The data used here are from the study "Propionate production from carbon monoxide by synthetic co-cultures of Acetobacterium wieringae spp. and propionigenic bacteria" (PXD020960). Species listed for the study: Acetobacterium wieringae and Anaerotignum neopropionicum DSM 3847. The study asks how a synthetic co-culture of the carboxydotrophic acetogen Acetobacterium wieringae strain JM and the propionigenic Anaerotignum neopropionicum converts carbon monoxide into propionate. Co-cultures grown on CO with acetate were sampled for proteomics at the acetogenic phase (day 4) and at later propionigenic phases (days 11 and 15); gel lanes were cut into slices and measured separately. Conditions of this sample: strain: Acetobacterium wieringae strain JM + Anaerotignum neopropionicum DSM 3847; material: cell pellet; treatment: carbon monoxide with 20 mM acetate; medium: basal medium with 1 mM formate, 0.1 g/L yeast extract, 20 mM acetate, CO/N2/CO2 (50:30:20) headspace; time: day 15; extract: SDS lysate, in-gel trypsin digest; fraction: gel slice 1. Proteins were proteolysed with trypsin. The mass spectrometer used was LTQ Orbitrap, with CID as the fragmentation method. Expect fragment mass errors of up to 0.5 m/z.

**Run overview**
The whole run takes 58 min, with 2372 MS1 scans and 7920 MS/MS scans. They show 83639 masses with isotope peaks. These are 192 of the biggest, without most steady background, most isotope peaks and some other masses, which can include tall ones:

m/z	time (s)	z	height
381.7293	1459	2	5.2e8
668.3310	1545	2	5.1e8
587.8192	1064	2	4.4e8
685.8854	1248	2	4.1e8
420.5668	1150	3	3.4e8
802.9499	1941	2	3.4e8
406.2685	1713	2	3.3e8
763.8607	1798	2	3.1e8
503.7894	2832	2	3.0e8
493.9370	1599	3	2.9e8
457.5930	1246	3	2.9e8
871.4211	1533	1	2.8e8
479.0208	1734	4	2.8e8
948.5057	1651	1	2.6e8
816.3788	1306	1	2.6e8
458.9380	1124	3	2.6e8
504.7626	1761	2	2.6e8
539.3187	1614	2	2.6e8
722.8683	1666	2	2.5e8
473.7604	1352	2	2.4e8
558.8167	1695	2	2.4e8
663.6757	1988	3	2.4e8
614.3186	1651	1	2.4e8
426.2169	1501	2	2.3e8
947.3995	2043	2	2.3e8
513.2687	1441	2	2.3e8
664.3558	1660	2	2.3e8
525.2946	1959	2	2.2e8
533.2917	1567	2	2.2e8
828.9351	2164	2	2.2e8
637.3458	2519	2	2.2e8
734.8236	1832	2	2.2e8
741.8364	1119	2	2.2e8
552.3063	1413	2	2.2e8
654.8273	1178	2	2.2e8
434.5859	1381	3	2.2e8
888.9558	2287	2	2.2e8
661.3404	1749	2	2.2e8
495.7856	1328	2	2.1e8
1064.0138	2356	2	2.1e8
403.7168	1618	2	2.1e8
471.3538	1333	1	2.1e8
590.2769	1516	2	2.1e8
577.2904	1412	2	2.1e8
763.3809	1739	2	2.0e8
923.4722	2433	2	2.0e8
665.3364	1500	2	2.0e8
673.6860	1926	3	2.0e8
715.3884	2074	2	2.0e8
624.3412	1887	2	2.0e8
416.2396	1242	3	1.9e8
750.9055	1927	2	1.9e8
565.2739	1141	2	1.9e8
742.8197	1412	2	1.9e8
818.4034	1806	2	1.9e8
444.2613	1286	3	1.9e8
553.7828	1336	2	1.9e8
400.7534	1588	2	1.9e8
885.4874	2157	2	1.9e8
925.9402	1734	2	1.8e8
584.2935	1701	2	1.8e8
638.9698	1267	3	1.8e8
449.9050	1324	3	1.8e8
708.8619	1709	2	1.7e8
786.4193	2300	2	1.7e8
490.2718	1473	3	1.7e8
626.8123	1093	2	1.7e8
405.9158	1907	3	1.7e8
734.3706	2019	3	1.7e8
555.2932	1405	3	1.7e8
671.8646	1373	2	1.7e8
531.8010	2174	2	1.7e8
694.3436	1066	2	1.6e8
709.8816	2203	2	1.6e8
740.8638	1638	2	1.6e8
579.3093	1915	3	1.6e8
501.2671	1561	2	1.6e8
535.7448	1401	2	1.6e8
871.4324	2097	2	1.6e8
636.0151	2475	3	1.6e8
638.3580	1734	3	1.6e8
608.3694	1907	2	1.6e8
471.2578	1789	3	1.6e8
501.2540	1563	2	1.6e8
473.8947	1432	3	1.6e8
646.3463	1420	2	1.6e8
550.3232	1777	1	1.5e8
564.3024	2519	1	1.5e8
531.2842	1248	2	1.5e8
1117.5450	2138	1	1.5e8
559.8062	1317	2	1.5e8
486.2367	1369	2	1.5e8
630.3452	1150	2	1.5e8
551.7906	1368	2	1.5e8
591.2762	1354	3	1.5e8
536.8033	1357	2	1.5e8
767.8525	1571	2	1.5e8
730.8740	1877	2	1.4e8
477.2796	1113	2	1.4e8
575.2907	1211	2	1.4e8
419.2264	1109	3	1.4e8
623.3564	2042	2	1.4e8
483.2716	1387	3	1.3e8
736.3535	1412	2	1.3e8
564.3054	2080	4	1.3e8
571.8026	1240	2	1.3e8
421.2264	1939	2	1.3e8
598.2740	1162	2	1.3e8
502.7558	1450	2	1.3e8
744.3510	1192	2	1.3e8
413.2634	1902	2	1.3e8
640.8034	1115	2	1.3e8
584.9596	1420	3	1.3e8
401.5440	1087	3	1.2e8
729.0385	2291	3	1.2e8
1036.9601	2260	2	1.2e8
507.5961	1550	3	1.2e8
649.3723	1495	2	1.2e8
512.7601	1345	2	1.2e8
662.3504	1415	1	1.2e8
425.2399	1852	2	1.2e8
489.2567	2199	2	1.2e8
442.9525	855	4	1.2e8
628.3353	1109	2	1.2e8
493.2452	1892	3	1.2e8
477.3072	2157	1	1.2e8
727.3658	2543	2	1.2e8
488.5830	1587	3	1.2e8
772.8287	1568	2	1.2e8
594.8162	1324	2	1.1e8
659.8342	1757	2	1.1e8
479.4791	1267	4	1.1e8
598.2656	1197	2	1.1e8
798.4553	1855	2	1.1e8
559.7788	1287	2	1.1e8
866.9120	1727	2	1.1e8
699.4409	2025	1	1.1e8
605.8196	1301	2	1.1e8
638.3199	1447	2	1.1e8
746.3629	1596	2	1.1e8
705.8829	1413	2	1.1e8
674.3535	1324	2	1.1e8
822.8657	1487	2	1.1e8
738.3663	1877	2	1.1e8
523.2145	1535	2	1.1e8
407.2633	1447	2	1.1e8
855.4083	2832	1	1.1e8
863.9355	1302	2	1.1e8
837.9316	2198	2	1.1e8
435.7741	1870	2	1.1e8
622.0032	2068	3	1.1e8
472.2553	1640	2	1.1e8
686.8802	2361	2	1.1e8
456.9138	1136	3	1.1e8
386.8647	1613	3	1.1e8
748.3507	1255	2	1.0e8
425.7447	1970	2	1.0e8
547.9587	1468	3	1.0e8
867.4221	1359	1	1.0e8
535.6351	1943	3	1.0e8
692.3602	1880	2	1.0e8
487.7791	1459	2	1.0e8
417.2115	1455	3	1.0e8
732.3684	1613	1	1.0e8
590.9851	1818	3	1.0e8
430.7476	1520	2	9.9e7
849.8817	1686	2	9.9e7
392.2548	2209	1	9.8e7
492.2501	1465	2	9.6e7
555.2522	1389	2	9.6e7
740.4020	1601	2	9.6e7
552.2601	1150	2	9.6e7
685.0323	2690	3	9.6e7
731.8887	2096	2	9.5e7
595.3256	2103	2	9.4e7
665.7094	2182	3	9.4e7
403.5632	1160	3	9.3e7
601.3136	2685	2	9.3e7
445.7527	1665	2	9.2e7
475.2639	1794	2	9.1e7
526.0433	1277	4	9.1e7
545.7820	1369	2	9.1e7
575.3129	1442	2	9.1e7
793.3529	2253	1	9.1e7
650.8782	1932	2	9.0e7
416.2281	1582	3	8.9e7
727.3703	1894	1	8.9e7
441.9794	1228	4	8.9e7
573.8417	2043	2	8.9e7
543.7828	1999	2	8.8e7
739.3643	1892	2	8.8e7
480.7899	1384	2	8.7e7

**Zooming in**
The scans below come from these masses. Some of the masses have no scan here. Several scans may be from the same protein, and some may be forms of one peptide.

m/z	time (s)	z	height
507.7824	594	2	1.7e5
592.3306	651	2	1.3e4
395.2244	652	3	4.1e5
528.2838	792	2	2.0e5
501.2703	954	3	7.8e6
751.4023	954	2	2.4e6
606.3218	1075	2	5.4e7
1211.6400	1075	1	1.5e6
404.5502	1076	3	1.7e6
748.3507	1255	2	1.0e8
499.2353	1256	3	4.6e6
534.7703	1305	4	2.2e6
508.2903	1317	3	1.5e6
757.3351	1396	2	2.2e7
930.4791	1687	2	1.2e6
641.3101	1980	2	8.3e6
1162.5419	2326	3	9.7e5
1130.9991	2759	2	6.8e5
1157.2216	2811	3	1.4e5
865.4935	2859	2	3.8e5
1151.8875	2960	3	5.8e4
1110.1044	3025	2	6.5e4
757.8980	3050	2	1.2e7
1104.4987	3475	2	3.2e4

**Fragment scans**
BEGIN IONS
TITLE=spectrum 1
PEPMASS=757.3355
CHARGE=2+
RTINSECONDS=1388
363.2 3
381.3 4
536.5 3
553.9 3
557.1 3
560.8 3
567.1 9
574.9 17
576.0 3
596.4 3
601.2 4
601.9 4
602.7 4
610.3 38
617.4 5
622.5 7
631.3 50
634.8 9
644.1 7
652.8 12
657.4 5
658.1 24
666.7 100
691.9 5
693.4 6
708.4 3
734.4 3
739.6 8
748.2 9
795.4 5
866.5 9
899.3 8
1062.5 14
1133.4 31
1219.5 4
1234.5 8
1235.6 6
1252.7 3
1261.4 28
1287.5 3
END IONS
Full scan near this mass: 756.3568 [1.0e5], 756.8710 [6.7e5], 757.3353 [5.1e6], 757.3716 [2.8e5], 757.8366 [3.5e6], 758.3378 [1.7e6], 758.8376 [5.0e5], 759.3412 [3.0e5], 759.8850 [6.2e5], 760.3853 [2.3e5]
Leading candidate: IIGDHTDM(ox)YAQAY - 0.99
Protein: Pyruvate:ferredoxin oxidoreductase (nifJ_3, A0A136WEC6, Anaerotignum neopropionicum)
Annotated peaks: b12++ at 666.7, b11++ at 631.3, b10+ at 1133.4, b11+ at 1261.4, b9+ at 1062.5, precursor-H2O++ at 748.2, b10++ at 567.1, b8+ at 899.3, y11++ at 644.1, y3-H2O+ at 363.2, y11+ at 1287.5, b7-H2O+ at 734.4

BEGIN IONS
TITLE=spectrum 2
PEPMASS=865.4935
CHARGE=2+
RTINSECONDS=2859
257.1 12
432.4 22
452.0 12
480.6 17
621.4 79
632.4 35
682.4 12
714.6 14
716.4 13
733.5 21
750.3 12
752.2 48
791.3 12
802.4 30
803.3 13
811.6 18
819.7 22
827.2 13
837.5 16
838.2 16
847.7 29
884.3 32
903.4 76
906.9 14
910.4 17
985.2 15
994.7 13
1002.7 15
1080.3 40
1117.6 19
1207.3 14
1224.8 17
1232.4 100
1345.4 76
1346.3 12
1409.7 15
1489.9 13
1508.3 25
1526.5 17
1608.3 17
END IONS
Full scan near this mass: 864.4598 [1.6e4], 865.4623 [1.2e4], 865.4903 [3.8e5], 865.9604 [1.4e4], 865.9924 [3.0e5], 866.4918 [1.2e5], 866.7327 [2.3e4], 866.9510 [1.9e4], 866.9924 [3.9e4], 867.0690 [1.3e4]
Leading candidate: TIGIIDDVTGLSLEVGK - 0.90
Protein: Pyruvate:ferredoxin oxidoreductase (nifJ_3, A0A136WEC6, Anaerotignum neopropionicum)
Annotated peaks: y12+ at 1232.4, y13+ at 1345.4, y9+ at 903.4, y6+ at 632.4, y8+ at 802.4, y4+ at 432.4, y11+ at 1117.6, b9-H2O+ at 910.4, b15+ at 1526.5, b14-H2O+ at 1409.7, y10+ at 1002.7, b8+ at 827.2, y8+ isotope at 803.3, y13+ isotope at 1346.3

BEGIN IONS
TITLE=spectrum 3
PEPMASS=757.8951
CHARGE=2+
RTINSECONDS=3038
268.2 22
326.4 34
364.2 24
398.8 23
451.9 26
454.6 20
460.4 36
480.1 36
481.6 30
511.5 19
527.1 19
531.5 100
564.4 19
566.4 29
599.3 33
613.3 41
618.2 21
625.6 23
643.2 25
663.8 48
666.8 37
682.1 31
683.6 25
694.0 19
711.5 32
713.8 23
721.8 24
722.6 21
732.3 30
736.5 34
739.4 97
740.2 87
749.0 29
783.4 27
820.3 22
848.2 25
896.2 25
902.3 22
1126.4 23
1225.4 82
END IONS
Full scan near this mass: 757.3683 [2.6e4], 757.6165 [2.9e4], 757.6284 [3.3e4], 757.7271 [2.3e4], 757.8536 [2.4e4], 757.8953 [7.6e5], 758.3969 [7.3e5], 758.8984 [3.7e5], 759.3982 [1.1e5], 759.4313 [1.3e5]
Leading candidate: NHFTIGIIDDVTGL - 0.99
Protein: Pyruvate:ferredoxin oxidoreductase (nifJ_3, A0A136WEC6, Anaerotignum neopropionicum)
Annotated peaks: b11+ at 1225.4, b12++ at 663.8, b5+ at 613.3, y7+ at 732.3, precursor-H2O++ at 749.0, b7+ at 783.4, b10+ at 1126.4, y9+ at 902.3

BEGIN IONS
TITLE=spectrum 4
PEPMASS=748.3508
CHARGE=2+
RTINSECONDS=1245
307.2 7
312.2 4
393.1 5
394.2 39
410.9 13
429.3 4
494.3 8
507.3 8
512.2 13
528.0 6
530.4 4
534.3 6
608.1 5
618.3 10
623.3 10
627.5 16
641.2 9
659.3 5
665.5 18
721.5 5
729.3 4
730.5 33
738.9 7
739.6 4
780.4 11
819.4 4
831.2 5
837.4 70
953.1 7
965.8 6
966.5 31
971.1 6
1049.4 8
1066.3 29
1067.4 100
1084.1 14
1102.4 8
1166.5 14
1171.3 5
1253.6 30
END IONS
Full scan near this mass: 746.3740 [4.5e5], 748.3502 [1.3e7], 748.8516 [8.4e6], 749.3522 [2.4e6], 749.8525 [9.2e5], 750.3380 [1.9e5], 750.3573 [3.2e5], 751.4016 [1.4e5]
Leading candidate: EISVTEGDGTISC(cam)K - 0.99
Protein: Pyruvate:ferredoxin oxidoreductase (nifJ_3, A0A136WEC6, Anaerotignum neopropionicum)
Annotated peaks: y10+ at 1067.4, y8+ at 837.4, y3+ at 394.2, y9+ at 966.5, y12+ at 1253.6, y6+ at 665.5, y12++ at 627.5, y11+ at 1166.5, b5-H2O+ at 512.2, y7+ at 780.4, y12-H2O++ at 618.3, b6-H2O+ at 641.2, y10-H2O+ at 1049.4, y4+ at 507.3, b11+ at 1102.4, y2+ at 307.2, y10++ at 534.3, b6+ at 659.3, b5+ at 530.4, b4+ at 429.3, b3-H2O+ at 312.2, precursor-H2O++ at 739.6, y8-H2O+ at 819.4

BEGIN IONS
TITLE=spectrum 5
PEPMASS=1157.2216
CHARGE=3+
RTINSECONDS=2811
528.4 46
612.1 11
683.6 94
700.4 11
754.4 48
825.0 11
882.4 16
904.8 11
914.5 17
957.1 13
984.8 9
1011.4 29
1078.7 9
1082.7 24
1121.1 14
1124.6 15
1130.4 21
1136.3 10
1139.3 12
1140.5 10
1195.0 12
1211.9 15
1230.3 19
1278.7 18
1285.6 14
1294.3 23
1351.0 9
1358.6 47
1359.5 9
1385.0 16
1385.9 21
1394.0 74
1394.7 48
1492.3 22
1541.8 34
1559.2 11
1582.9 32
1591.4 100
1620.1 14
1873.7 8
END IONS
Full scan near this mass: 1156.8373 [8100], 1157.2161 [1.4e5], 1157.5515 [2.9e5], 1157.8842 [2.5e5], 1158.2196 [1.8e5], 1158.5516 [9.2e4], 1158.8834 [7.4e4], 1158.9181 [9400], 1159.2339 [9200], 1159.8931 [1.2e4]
Leading candidate: TKEPGSQGEPLYM(ox)DVC(cam)TAMFEAEQAPVVVGGR - 0.80 or TKEPGSQGEPLYMDVC(cam)TAM(ox)FEAEQAPVVVGGR - 0.05
Too few site-determining ions to place the modification firmly.
Protein: Pyruvate:ferredoxin oxidoreductase (nifJ_3, A0A136WEC6, Anaerotignum neopropionicum)
Annotated peaks (first sequence): b29++ at 1591.4, y7+ at 683.6, b25++ at 1394.0, y8+ at 754.4, y13+ or b24++ at 1358.6, b28++ at 1541.8, b10+ or y10+ at 1011.4, y11+ at 1082.7, b23++ at 1294.3, b27++ at 1492.3, b20++ at 1130.4, y22++ or b22++ at 1230.3, y23++ at 1278.7, b9+ at 914.5, y9+ at 882.4, b25-H2O++ at 1385.0, b11+ at 1124.6, b30++ at 1620.1, b23-H2O++ at 1285.6, b20-H2O++ at 1121.1, b15++ at 825.0, a7+ at 700.4, b16++ at 904.8

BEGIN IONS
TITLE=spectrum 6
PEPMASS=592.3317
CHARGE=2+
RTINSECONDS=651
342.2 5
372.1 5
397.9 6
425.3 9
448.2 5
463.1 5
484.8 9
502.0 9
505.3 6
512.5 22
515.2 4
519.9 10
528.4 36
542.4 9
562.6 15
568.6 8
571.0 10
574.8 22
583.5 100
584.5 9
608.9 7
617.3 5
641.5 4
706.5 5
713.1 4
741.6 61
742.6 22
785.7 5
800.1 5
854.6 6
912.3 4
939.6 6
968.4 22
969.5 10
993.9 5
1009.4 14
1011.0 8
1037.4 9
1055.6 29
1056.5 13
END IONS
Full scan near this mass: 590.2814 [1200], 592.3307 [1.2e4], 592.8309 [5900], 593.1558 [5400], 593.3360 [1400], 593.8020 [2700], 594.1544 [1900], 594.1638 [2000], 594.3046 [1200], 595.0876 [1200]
Leading candidate: KSGGITQSHLR - 0.90 or KSGGLTQSHLR - 0.10
The sequence fits with Ile and with Leu.
Protein: Pyruvate:ferredoxin oxidoreductase (nifJ_3, A0A136WEC6, Anaerotignum neopropionicum)
Annotated peaks (first sequence): precursor-H2O++ at 583.5, y6+ at 741.6, y10++ at 528.4, y10+ at 1055.6, y6+ isotope at 742.6, y9+ at 968.4, y4+ at 512.5, b10+ at 1009.4, y10+ isotope at 1056.5, y9+ isotope at 969.5, y9++ at 484.8, y3+ at 425.3, y7+ at 854.6

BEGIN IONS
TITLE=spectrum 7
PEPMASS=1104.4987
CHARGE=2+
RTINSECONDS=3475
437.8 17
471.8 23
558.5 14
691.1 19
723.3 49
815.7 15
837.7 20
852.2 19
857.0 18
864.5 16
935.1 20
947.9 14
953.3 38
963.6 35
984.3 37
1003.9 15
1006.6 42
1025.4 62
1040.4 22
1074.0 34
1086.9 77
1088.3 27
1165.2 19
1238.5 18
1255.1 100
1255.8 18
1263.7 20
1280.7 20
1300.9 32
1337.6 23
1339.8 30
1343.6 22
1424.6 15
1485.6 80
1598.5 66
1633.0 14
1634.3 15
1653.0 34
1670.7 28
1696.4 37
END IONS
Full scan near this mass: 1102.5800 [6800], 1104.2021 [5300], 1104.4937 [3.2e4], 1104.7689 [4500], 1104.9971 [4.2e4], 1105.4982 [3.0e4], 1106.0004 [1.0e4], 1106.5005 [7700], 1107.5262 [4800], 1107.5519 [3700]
Leading candidate: QEYVNLYDMVTELNDGGTF - 0.90
Protein: Pyruvate:ferredoxin oxidoreductase (nifJ_3, A0A136WEC6, Anaerotignum neopropionicum)
Annotated peaks: b12+ at 1485.6, b13+ at 1598.5, b8+ at 1025.4, y7+ at 723.3, y9+ at 953.3, y15-H2O+ at 1670.7, y8+ at 852.2, b10-NH3+ at 1238.5

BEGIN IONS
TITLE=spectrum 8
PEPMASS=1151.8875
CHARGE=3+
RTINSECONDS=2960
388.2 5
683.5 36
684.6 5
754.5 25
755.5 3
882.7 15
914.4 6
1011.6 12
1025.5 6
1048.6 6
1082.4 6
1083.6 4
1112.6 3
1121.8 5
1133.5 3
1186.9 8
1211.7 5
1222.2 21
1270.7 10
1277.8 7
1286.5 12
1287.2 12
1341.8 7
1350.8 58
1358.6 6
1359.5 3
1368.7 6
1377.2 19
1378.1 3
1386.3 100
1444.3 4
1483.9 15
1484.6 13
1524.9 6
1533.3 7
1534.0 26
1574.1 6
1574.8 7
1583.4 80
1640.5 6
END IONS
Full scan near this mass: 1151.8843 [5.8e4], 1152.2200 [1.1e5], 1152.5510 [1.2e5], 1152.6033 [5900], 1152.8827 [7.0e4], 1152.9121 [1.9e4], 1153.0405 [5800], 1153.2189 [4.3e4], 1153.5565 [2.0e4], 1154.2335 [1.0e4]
Leading candidate: TKEPGSQGEPLYMDVC(cam)TAMFEAEQAPVVVGGR - 0.90
Protein: Pyruvate:ferredoxin oxidoreductase (nifJ_3, A0A136WEC6, Anaerotignum neopropionicum)
Annotated peaks: b25++ at 1386.3, b29++ at 1583.4, b24++ at 1350.8, y7+ at 683.5, b28++ at 1534.0, y8+ at 754.5, y22++ or b22++ at 1222.2, b25-H2O++ at 1377.2, b27++ at 1483.9, y9+ at 882.7, b23++ at 1286.5, y10+ or b10+ at 1011.6, y23++ at 1270.7, b21++ at 1186.9, b23-H2O++ at 1277.8, y11+ at 1082.4, b9+ at 914.4, b31++ at 1640.5, b28-H2O++ at 1524.9, b19++ at 1048.6, y13+ at 1358.6, y4+ at 388.2, y7+ isotope at 684.6, y12+ at 1211.7, y11+ isotope at 1083.6, y8+ isotope at 755.5, y13+ isotope at 1359.5

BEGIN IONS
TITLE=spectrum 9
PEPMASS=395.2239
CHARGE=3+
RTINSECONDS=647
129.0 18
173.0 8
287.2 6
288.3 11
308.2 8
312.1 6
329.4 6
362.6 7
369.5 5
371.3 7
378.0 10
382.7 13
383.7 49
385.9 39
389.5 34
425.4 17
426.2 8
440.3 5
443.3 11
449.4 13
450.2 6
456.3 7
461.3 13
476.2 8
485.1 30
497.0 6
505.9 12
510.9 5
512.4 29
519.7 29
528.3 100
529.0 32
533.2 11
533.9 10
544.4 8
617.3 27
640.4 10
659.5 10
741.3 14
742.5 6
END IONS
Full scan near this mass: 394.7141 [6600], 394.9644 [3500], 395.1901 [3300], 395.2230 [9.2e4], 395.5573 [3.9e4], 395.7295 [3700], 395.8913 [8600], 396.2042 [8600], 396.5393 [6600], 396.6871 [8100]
The same neutral mass as scan 6, in a different charge state and at about the same time. Shared peaks include scan 6's y3+, y4+, y6+, y9++ and y10++.
Leading candidate: KSGGITQSHLR - 0.90 or KSGGLTQSHLR - 0.10
The sequence fits with Ile and with Leu.
Protein: Pyruvate:ferredoxin oxidoreductase (nifJ_3, A0A136WEC6, Anaerotignum neopropionicum)
Annotated peaks (first sequence): y10++ at 528.3, precursor-H2O+++ at 389.5, y9++ at 485.1, y4+ at 512.4, y3+ at 425.4, y6+ at 741.3, b5+ at 443.3, y2+ at 288.3, y5+ at 640.4, b6+ at 544.4, y8++ at 456.3

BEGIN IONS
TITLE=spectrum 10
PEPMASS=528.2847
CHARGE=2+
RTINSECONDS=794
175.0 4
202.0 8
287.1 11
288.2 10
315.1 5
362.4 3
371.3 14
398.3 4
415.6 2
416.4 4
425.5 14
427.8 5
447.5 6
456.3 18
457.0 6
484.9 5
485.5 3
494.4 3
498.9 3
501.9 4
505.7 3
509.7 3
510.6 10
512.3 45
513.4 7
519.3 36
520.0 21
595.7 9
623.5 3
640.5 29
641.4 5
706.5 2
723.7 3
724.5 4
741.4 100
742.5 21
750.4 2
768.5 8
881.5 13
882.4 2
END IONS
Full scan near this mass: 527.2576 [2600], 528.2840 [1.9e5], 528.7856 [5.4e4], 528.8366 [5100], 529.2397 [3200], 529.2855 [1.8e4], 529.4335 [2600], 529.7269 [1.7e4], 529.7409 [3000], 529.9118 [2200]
Compared with scan 6, this peptide measures about 128.09 Da lighter. Shared peaks include scan 6's y3+, y4+, y6+ and y9++. Moved by the same mass: that scan's b10+ to 881.5 (b9+ here).
Leading candidate: SGGITQSHLR - 0.90 or SGGLTQSHLR - 0.10
The sequence fits with Ile and with Leu.
Protein: Pyruvate:ferredoxin oxidoreductase (nifJ_3, A0A136WEC6, Anaerotignum neopropionicum)
Annotated peaks (first sequence): y6+ at 741.4, y4+ at 512.3, precursor-H2O++ at 519.3, y5+ at 640.5, y6+ isotope at 742.5, y8++ at 456.3, y3+ at 425.5, y6++ at 371.3, b9+ at 881.5, a4+ at 287.1, b3+ at 202.0, b8+ at 768.5, y4+ isotope at 513.4, y5+ isotope at 641.4, y9++ at 484.9, y7++ at 427.8, b4+ at 315.1, b5+ at 416.4, b5-H2O+ at 398.3, y6-NH3+ at 724.5, y5-NH3+ at 623.5, y4-H2O+ at 494.4, b8-H2O+ at 750.4, b9+ isotope at 882.4

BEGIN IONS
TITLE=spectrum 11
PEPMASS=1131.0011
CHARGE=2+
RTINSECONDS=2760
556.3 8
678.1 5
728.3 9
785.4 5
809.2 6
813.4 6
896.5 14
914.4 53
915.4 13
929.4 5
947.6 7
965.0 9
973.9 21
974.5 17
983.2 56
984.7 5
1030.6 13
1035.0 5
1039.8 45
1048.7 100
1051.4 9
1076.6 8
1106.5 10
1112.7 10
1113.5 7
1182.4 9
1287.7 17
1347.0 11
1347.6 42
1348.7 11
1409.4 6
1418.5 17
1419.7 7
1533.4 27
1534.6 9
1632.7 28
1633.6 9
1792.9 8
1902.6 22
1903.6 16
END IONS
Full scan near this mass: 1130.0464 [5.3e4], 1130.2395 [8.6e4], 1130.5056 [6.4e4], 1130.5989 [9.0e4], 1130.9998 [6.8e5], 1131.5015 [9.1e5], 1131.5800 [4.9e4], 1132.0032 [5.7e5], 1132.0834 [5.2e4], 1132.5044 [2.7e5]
Leading candidate: TKEPGSQGEPLYMDVC(cam)TAMF - 0.99
Protein: Pyruvate:ferredoxin oxidoreductase (nifJ_3, A0A136WEC6, Anaerotignum neopropionicum)
Annotated peaks: b19++ at 1048.7, b18++ at 983.2, b9+ at 914.4, y11+ at 1347.6, b15+ at 1632.7, y13+ or b14+ at 1533.4, y17+ at 1902.6, b13+ at 1418.5, b12+ at 1287.7, y8+ at 974.5, y17+ isotope at 1903.6, b9-H2O+ at 896.5, b9+ isotope at 915.4, y11+ isotope at 1348.7, b11-H2O+ at 1106.5, y6+ or b7+ at 728.3, b15+ isotope at 1633.6, b16+ at 1792.9, b17++ at 947.6, b13+ isotope at 1419.7, b8+ at 785.4

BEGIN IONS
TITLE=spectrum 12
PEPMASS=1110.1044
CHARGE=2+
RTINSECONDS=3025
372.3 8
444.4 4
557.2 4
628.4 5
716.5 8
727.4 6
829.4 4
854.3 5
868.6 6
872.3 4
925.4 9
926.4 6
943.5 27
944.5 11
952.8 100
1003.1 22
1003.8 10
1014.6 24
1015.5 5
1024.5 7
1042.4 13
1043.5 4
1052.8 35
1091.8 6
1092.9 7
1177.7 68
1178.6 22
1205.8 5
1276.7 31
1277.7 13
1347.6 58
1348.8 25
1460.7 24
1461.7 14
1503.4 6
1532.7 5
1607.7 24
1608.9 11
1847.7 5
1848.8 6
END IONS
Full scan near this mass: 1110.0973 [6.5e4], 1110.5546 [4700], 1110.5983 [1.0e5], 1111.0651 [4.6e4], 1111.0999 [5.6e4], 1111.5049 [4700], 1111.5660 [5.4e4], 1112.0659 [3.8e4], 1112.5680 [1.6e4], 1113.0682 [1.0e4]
Leading candidate: DVTPAQFIAVYANLTQDKPK - 0.90
Protein: Pyruvate:ferredoxin oxidoreductase (nifJ_3, A0A136WEC6, Anaerotignum neopropionicum)
Annotated peaks: y17++ at 952.8, y10+ at 1177.7, y12+ at 1347.6, y19++ at 1052.8, y11+ at 1276.7, y8+ or b9+ at 943.5, y12+ isotope at 1348.8, y13+ at 1460.7, y14+ at 1607.7, y9+ at 1014.6, y10+ isotope at 1178.6, y18++ at 1003.1, y13+ isotope at 1461.7, y11+ isotope at 1277.7, b10+ at 1042.4, y14+ isotope at 1608.9, b9-H2O+ or y8-H2O+ at 925.4, y3+ at 372.3, y6+ at 716.5, b10-H2O+ at 1024.5, y15++ at 868.6, b17+ isotope at 1848.8, b8-H2O+ at 854.3, b17+ at 1847.7, y9+ isotope at 1015.5, b11+ at 1205.8, y7+ at 829.4, b10+ isotope at 1043.5, b8+ at 872.3

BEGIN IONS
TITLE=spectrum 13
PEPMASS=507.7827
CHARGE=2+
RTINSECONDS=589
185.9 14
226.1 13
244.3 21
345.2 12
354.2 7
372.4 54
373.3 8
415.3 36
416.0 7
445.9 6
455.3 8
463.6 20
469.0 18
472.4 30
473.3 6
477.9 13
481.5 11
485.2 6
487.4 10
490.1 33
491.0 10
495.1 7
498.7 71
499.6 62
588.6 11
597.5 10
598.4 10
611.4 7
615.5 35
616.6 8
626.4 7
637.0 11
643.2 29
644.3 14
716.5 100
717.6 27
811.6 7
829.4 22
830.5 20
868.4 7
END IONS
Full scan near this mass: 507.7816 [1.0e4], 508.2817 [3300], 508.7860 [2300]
Compared with scan 12, the neutral mass is about 1204.64 Da lighter. Recurring here: scan 12's y3+, y6+ and y7+. Shifted by that mass: that scan's b17+ to 643.2 (b6+ here).
Leading candidate: ANLTQDKPK - 0.99
Protein: Pyruvate:ferredoxin oxidoreductase (nifJ_3, A0A136WEC6, Anaerotignum neopropionicum)
Annotated peaks: y6+ at 716.5, precursor-H2O++ at 498.7, y3+ at 372.4, y7++ at 415.3, y5+ at 615.5, y8++ at 472.4, b6+ at 643.2, y6+ isotope at 717.6, y7+ at 829.4, y2+ at 244.3, y8-H2O++ at 463.6, b6+ isotope at 644.3, b2+ at 185.9, y2-H2O+ at 226.1, y4+ at 487.4, y5-NH3+ at 598.4, y5-H2O+ at 597.5, y5+ isotope at 616.6, y3+ isotope at 373.3, y7-H2O+ at 811.6, y3-H2O+ at 354.2, b8+ at 868.4, b6-NH3+ at 626.4

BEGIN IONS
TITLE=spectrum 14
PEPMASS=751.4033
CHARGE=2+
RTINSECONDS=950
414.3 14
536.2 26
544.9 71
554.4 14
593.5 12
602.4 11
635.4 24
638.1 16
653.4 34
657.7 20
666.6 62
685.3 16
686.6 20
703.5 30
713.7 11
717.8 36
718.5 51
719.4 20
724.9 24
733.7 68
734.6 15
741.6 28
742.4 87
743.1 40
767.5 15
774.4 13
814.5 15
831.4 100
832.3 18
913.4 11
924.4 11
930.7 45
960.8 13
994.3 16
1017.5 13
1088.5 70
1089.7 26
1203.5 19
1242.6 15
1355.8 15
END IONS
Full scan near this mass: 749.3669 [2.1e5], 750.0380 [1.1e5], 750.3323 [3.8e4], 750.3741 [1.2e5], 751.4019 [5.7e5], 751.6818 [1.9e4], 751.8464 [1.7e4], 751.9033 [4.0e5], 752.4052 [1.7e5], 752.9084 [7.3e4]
Leading candidate: GLGADGTVGANKNSIK - 0.99
Protein: Pyruvate:ferredoxin oxidoreductase (nifJ_3, A0A136WEC6, Anaerotignum neopropionicum)
Annotated peaks: y8+ at 831.4, precursor-H2O++ at 742.4, y11++ at 544.9, y11+ at 1088.5, y14++ at 666.6, y9+ at 930.7, b8-H2O+ at 653.4, y6+ at 703.5, y12+ at 1203.5, y8+ isotope at 832.3, y13++ at 638.1, y6-H2O+ at 685.3, b14+ at 1242.6, b15+ at 1355.8, b5+ at 414.3, y7+ at 774.4, y12-H2O++ at 593.5, y12++ at 602.4, b11+ at 913.4

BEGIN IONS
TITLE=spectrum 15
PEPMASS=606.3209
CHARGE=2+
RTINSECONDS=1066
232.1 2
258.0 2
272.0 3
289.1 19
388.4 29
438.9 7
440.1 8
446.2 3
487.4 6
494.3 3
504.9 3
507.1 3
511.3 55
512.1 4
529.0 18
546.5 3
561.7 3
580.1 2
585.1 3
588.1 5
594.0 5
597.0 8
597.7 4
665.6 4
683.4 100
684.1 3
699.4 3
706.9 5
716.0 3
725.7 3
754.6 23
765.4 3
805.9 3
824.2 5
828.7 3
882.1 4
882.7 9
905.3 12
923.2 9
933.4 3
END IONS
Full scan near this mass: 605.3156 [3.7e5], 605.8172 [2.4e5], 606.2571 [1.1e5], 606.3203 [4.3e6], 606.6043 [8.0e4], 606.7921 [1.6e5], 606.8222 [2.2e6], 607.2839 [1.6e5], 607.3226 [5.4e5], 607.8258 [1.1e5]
Compared with scan 8, the neutral mass is about 2242.01 Da lighter. The peaks in common include scan 8's y4+, y7+, y8+ and y9+.
Leading candidate: EAEQAPVVVGGR - 0.99
Protein: Pyruvate:ferredoxin oxidoreductase (nifJ_3, A0A136WEC6, Anaerotignum neopropionicum)
Annotated peaks: y7+ at 683.4, b5-H2O+ at 511.3, y4+ at 388.4, y8+ at 754.6, y3+ at 289.1, b5+ at 529.0, b9-H2O+ at 905.3, b9+ at 923.2, y9+ at 882.7, precursor-H2O++ at 597.0, b4-H2O+ at 440.1, y5+ at 487.4, b8+ at 824.2, y2+ at 232.1

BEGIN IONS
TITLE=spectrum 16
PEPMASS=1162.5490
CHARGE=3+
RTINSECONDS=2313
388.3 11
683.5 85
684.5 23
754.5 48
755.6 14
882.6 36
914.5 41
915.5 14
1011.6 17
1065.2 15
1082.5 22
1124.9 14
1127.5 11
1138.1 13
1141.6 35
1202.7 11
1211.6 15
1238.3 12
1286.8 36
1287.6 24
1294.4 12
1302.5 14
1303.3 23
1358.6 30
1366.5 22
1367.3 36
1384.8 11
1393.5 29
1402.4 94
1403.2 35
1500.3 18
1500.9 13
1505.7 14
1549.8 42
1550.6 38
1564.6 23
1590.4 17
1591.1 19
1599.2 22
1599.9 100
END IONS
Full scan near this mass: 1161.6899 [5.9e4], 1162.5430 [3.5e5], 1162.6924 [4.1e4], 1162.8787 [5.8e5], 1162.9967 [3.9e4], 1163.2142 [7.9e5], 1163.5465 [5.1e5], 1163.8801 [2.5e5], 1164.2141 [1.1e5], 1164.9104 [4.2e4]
Compared with scan 8, the neutral mass is about 31.98 Da heavier. Recurring here: that scan's b9+, y4+, y7+, y8+, y9+, y11+, y12+ and y13+. Shifted by that mass, divided by the ion's charge: that scan's b21++ to 1202.7, b23++ to 1302.5, b24++ to 1366.5, b25++ to 1402.4, b27++ to 1500.3.
Leading candidate: TKEPGSQGEPLYM(ox)DVC(cam)TAM(ox)FEAEQAPVVVGGR - 0.90
Protein: Pyruvate:ferredoxin oxidoreductase (nifJ_3, A0A136WEC6, Anaerotignum neopropionicum)
Annotated peaks: b25++ at 1402.4, y7+ at 683.5, y8+ at 754.5, b14+ or b28++ at 1549.8, b9+ at 914.5, y23++ at 1286.8, y9+ at 882.6, y13+ at 1358.6, y7+ isotope at 684.5, y29++ at 1564.6, b29++ at 1599.2, b24++ at 1366.5, y11+ at 1082.5, b27++ at 1500.3, y10+ at 1011.6, b29-H2O++ at 1590.4, y12+ at 1211.6, b23++ at 1302.5, b9+ isotope at 915.5, y14+ at 1505.7, y8+ isotope at 755.6, b20++ at 1138.1, y22++ or b22++ at 1238.3, b21++ at 1202.7, y4+ at 388.3

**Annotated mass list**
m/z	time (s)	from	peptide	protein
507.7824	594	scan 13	ANLTQDKPK	Pyruvate:ferredoxin oxidoreductase (A0A136WEC6)
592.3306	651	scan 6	KSGGITQSHLR	Pyruvate:ferredoxin oxidoreductase (A0A136WEC6)
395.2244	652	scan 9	KSGGITQSHLR	Pyruvate:ferredoxin oxidoreductase (A0A136WEC6)
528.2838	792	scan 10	SGGITQSHLR	Pyruvate:ferredoxin oxidoreductase (A0A136WEC6)
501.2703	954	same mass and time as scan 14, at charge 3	GLGADGTVGANKNSIK	Pyruvate:ferredoxin oxidoreductase (A0A136WEC6)
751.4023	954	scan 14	GLGADGTVGANKNSIK	Pyruvate:ferredoxin oxidoreductase (A0A136WEC6)
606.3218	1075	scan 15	EAEQAPVVVGGR	Pyruvate:ferredoxin oxidoreductase (A0A136WEC6)
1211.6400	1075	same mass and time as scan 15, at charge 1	EAEQAPVVVGGR	Pyruvate:ferredoxin oxidoreductase (A0A136WEC6)
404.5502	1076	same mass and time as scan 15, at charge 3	EAEQAPVVVGGR	Pyruvate:ferredoxin oxidoreductase (A0A136WEC6)
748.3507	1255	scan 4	EISVTEGDGTISC(cam)K	Pyruvate:ferredoxin oxidoreductase (A0A136WEC6)
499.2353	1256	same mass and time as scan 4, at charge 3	EISVTEGDGTISC(cam)K	Pyruvate:ferredoxin oxidoreductase (A0A136WEC6)
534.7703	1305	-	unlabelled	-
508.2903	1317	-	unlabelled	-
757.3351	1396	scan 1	IIGDHTDM(ox)YAQAY	Pyruvate:ferredoxin oxidoreductase (A0A136WEC6)
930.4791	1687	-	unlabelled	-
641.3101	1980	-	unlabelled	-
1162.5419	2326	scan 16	TKEPGSQGEPLYM(ox)DVC(cam)TAM(ox)FEAEQAPVVVGGR	Pyruvate:ferredoxin oxidoreductase (A0A136WEC6)
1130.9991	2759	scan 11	TKEPGSQGEPLYMDVC(cam)TAMF	Pyruvate:ferredoxin oxidoreductase (A0A136WEC6)
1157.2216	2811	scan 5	TKEPGSQGEPLYM(ox)DVC(cam)TAMFEAEQAPVVVGGR (site uncertain)	Pyruvate:ferredoxin oxidoreductase (A0A136WEC6)
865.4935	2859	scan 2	TIGIIDDVTGLSLEVGK	Pyruvate:ferredoxin oxidoreductase (A0A136WEC6)
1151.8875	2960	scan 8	TKEPGSQGEPLYMDVC(cam)TAMFEAEQAPVVVGGR	Pyruvate:ferredoxin oxidoreductase (A0A136WEC6)
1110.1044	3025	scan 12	DVTPAQFIAVYANLTQDKPK	Pyruvate:ferredoxin oxidoreductase (A0A136WEC6)
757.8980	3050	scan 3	NHFTIGIIDDVTGL	Pyruvate:ferredoxin oxidoreductase (A0A136WEC6)
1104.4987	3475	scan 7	QEYVNLYDMVTELNDGGTF	Pyruvate:ferredoxin oxidoreductase (A0A136WEC6)

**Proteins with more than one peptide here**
- Scans 1, 2, 3, 4, 5, 6, 7, 8, 9, 10, 11, 12, 13, 14, 15 and 16: 13 peptides of Pyruvate:ferredoxin oxidoreductase (nifJ_3, A0A136WEC6, Anaerotignum neopropionicum). These scans cover residues 330-361, 368-421, 424-452, 459-469 and 492-510 of its 1175 residues.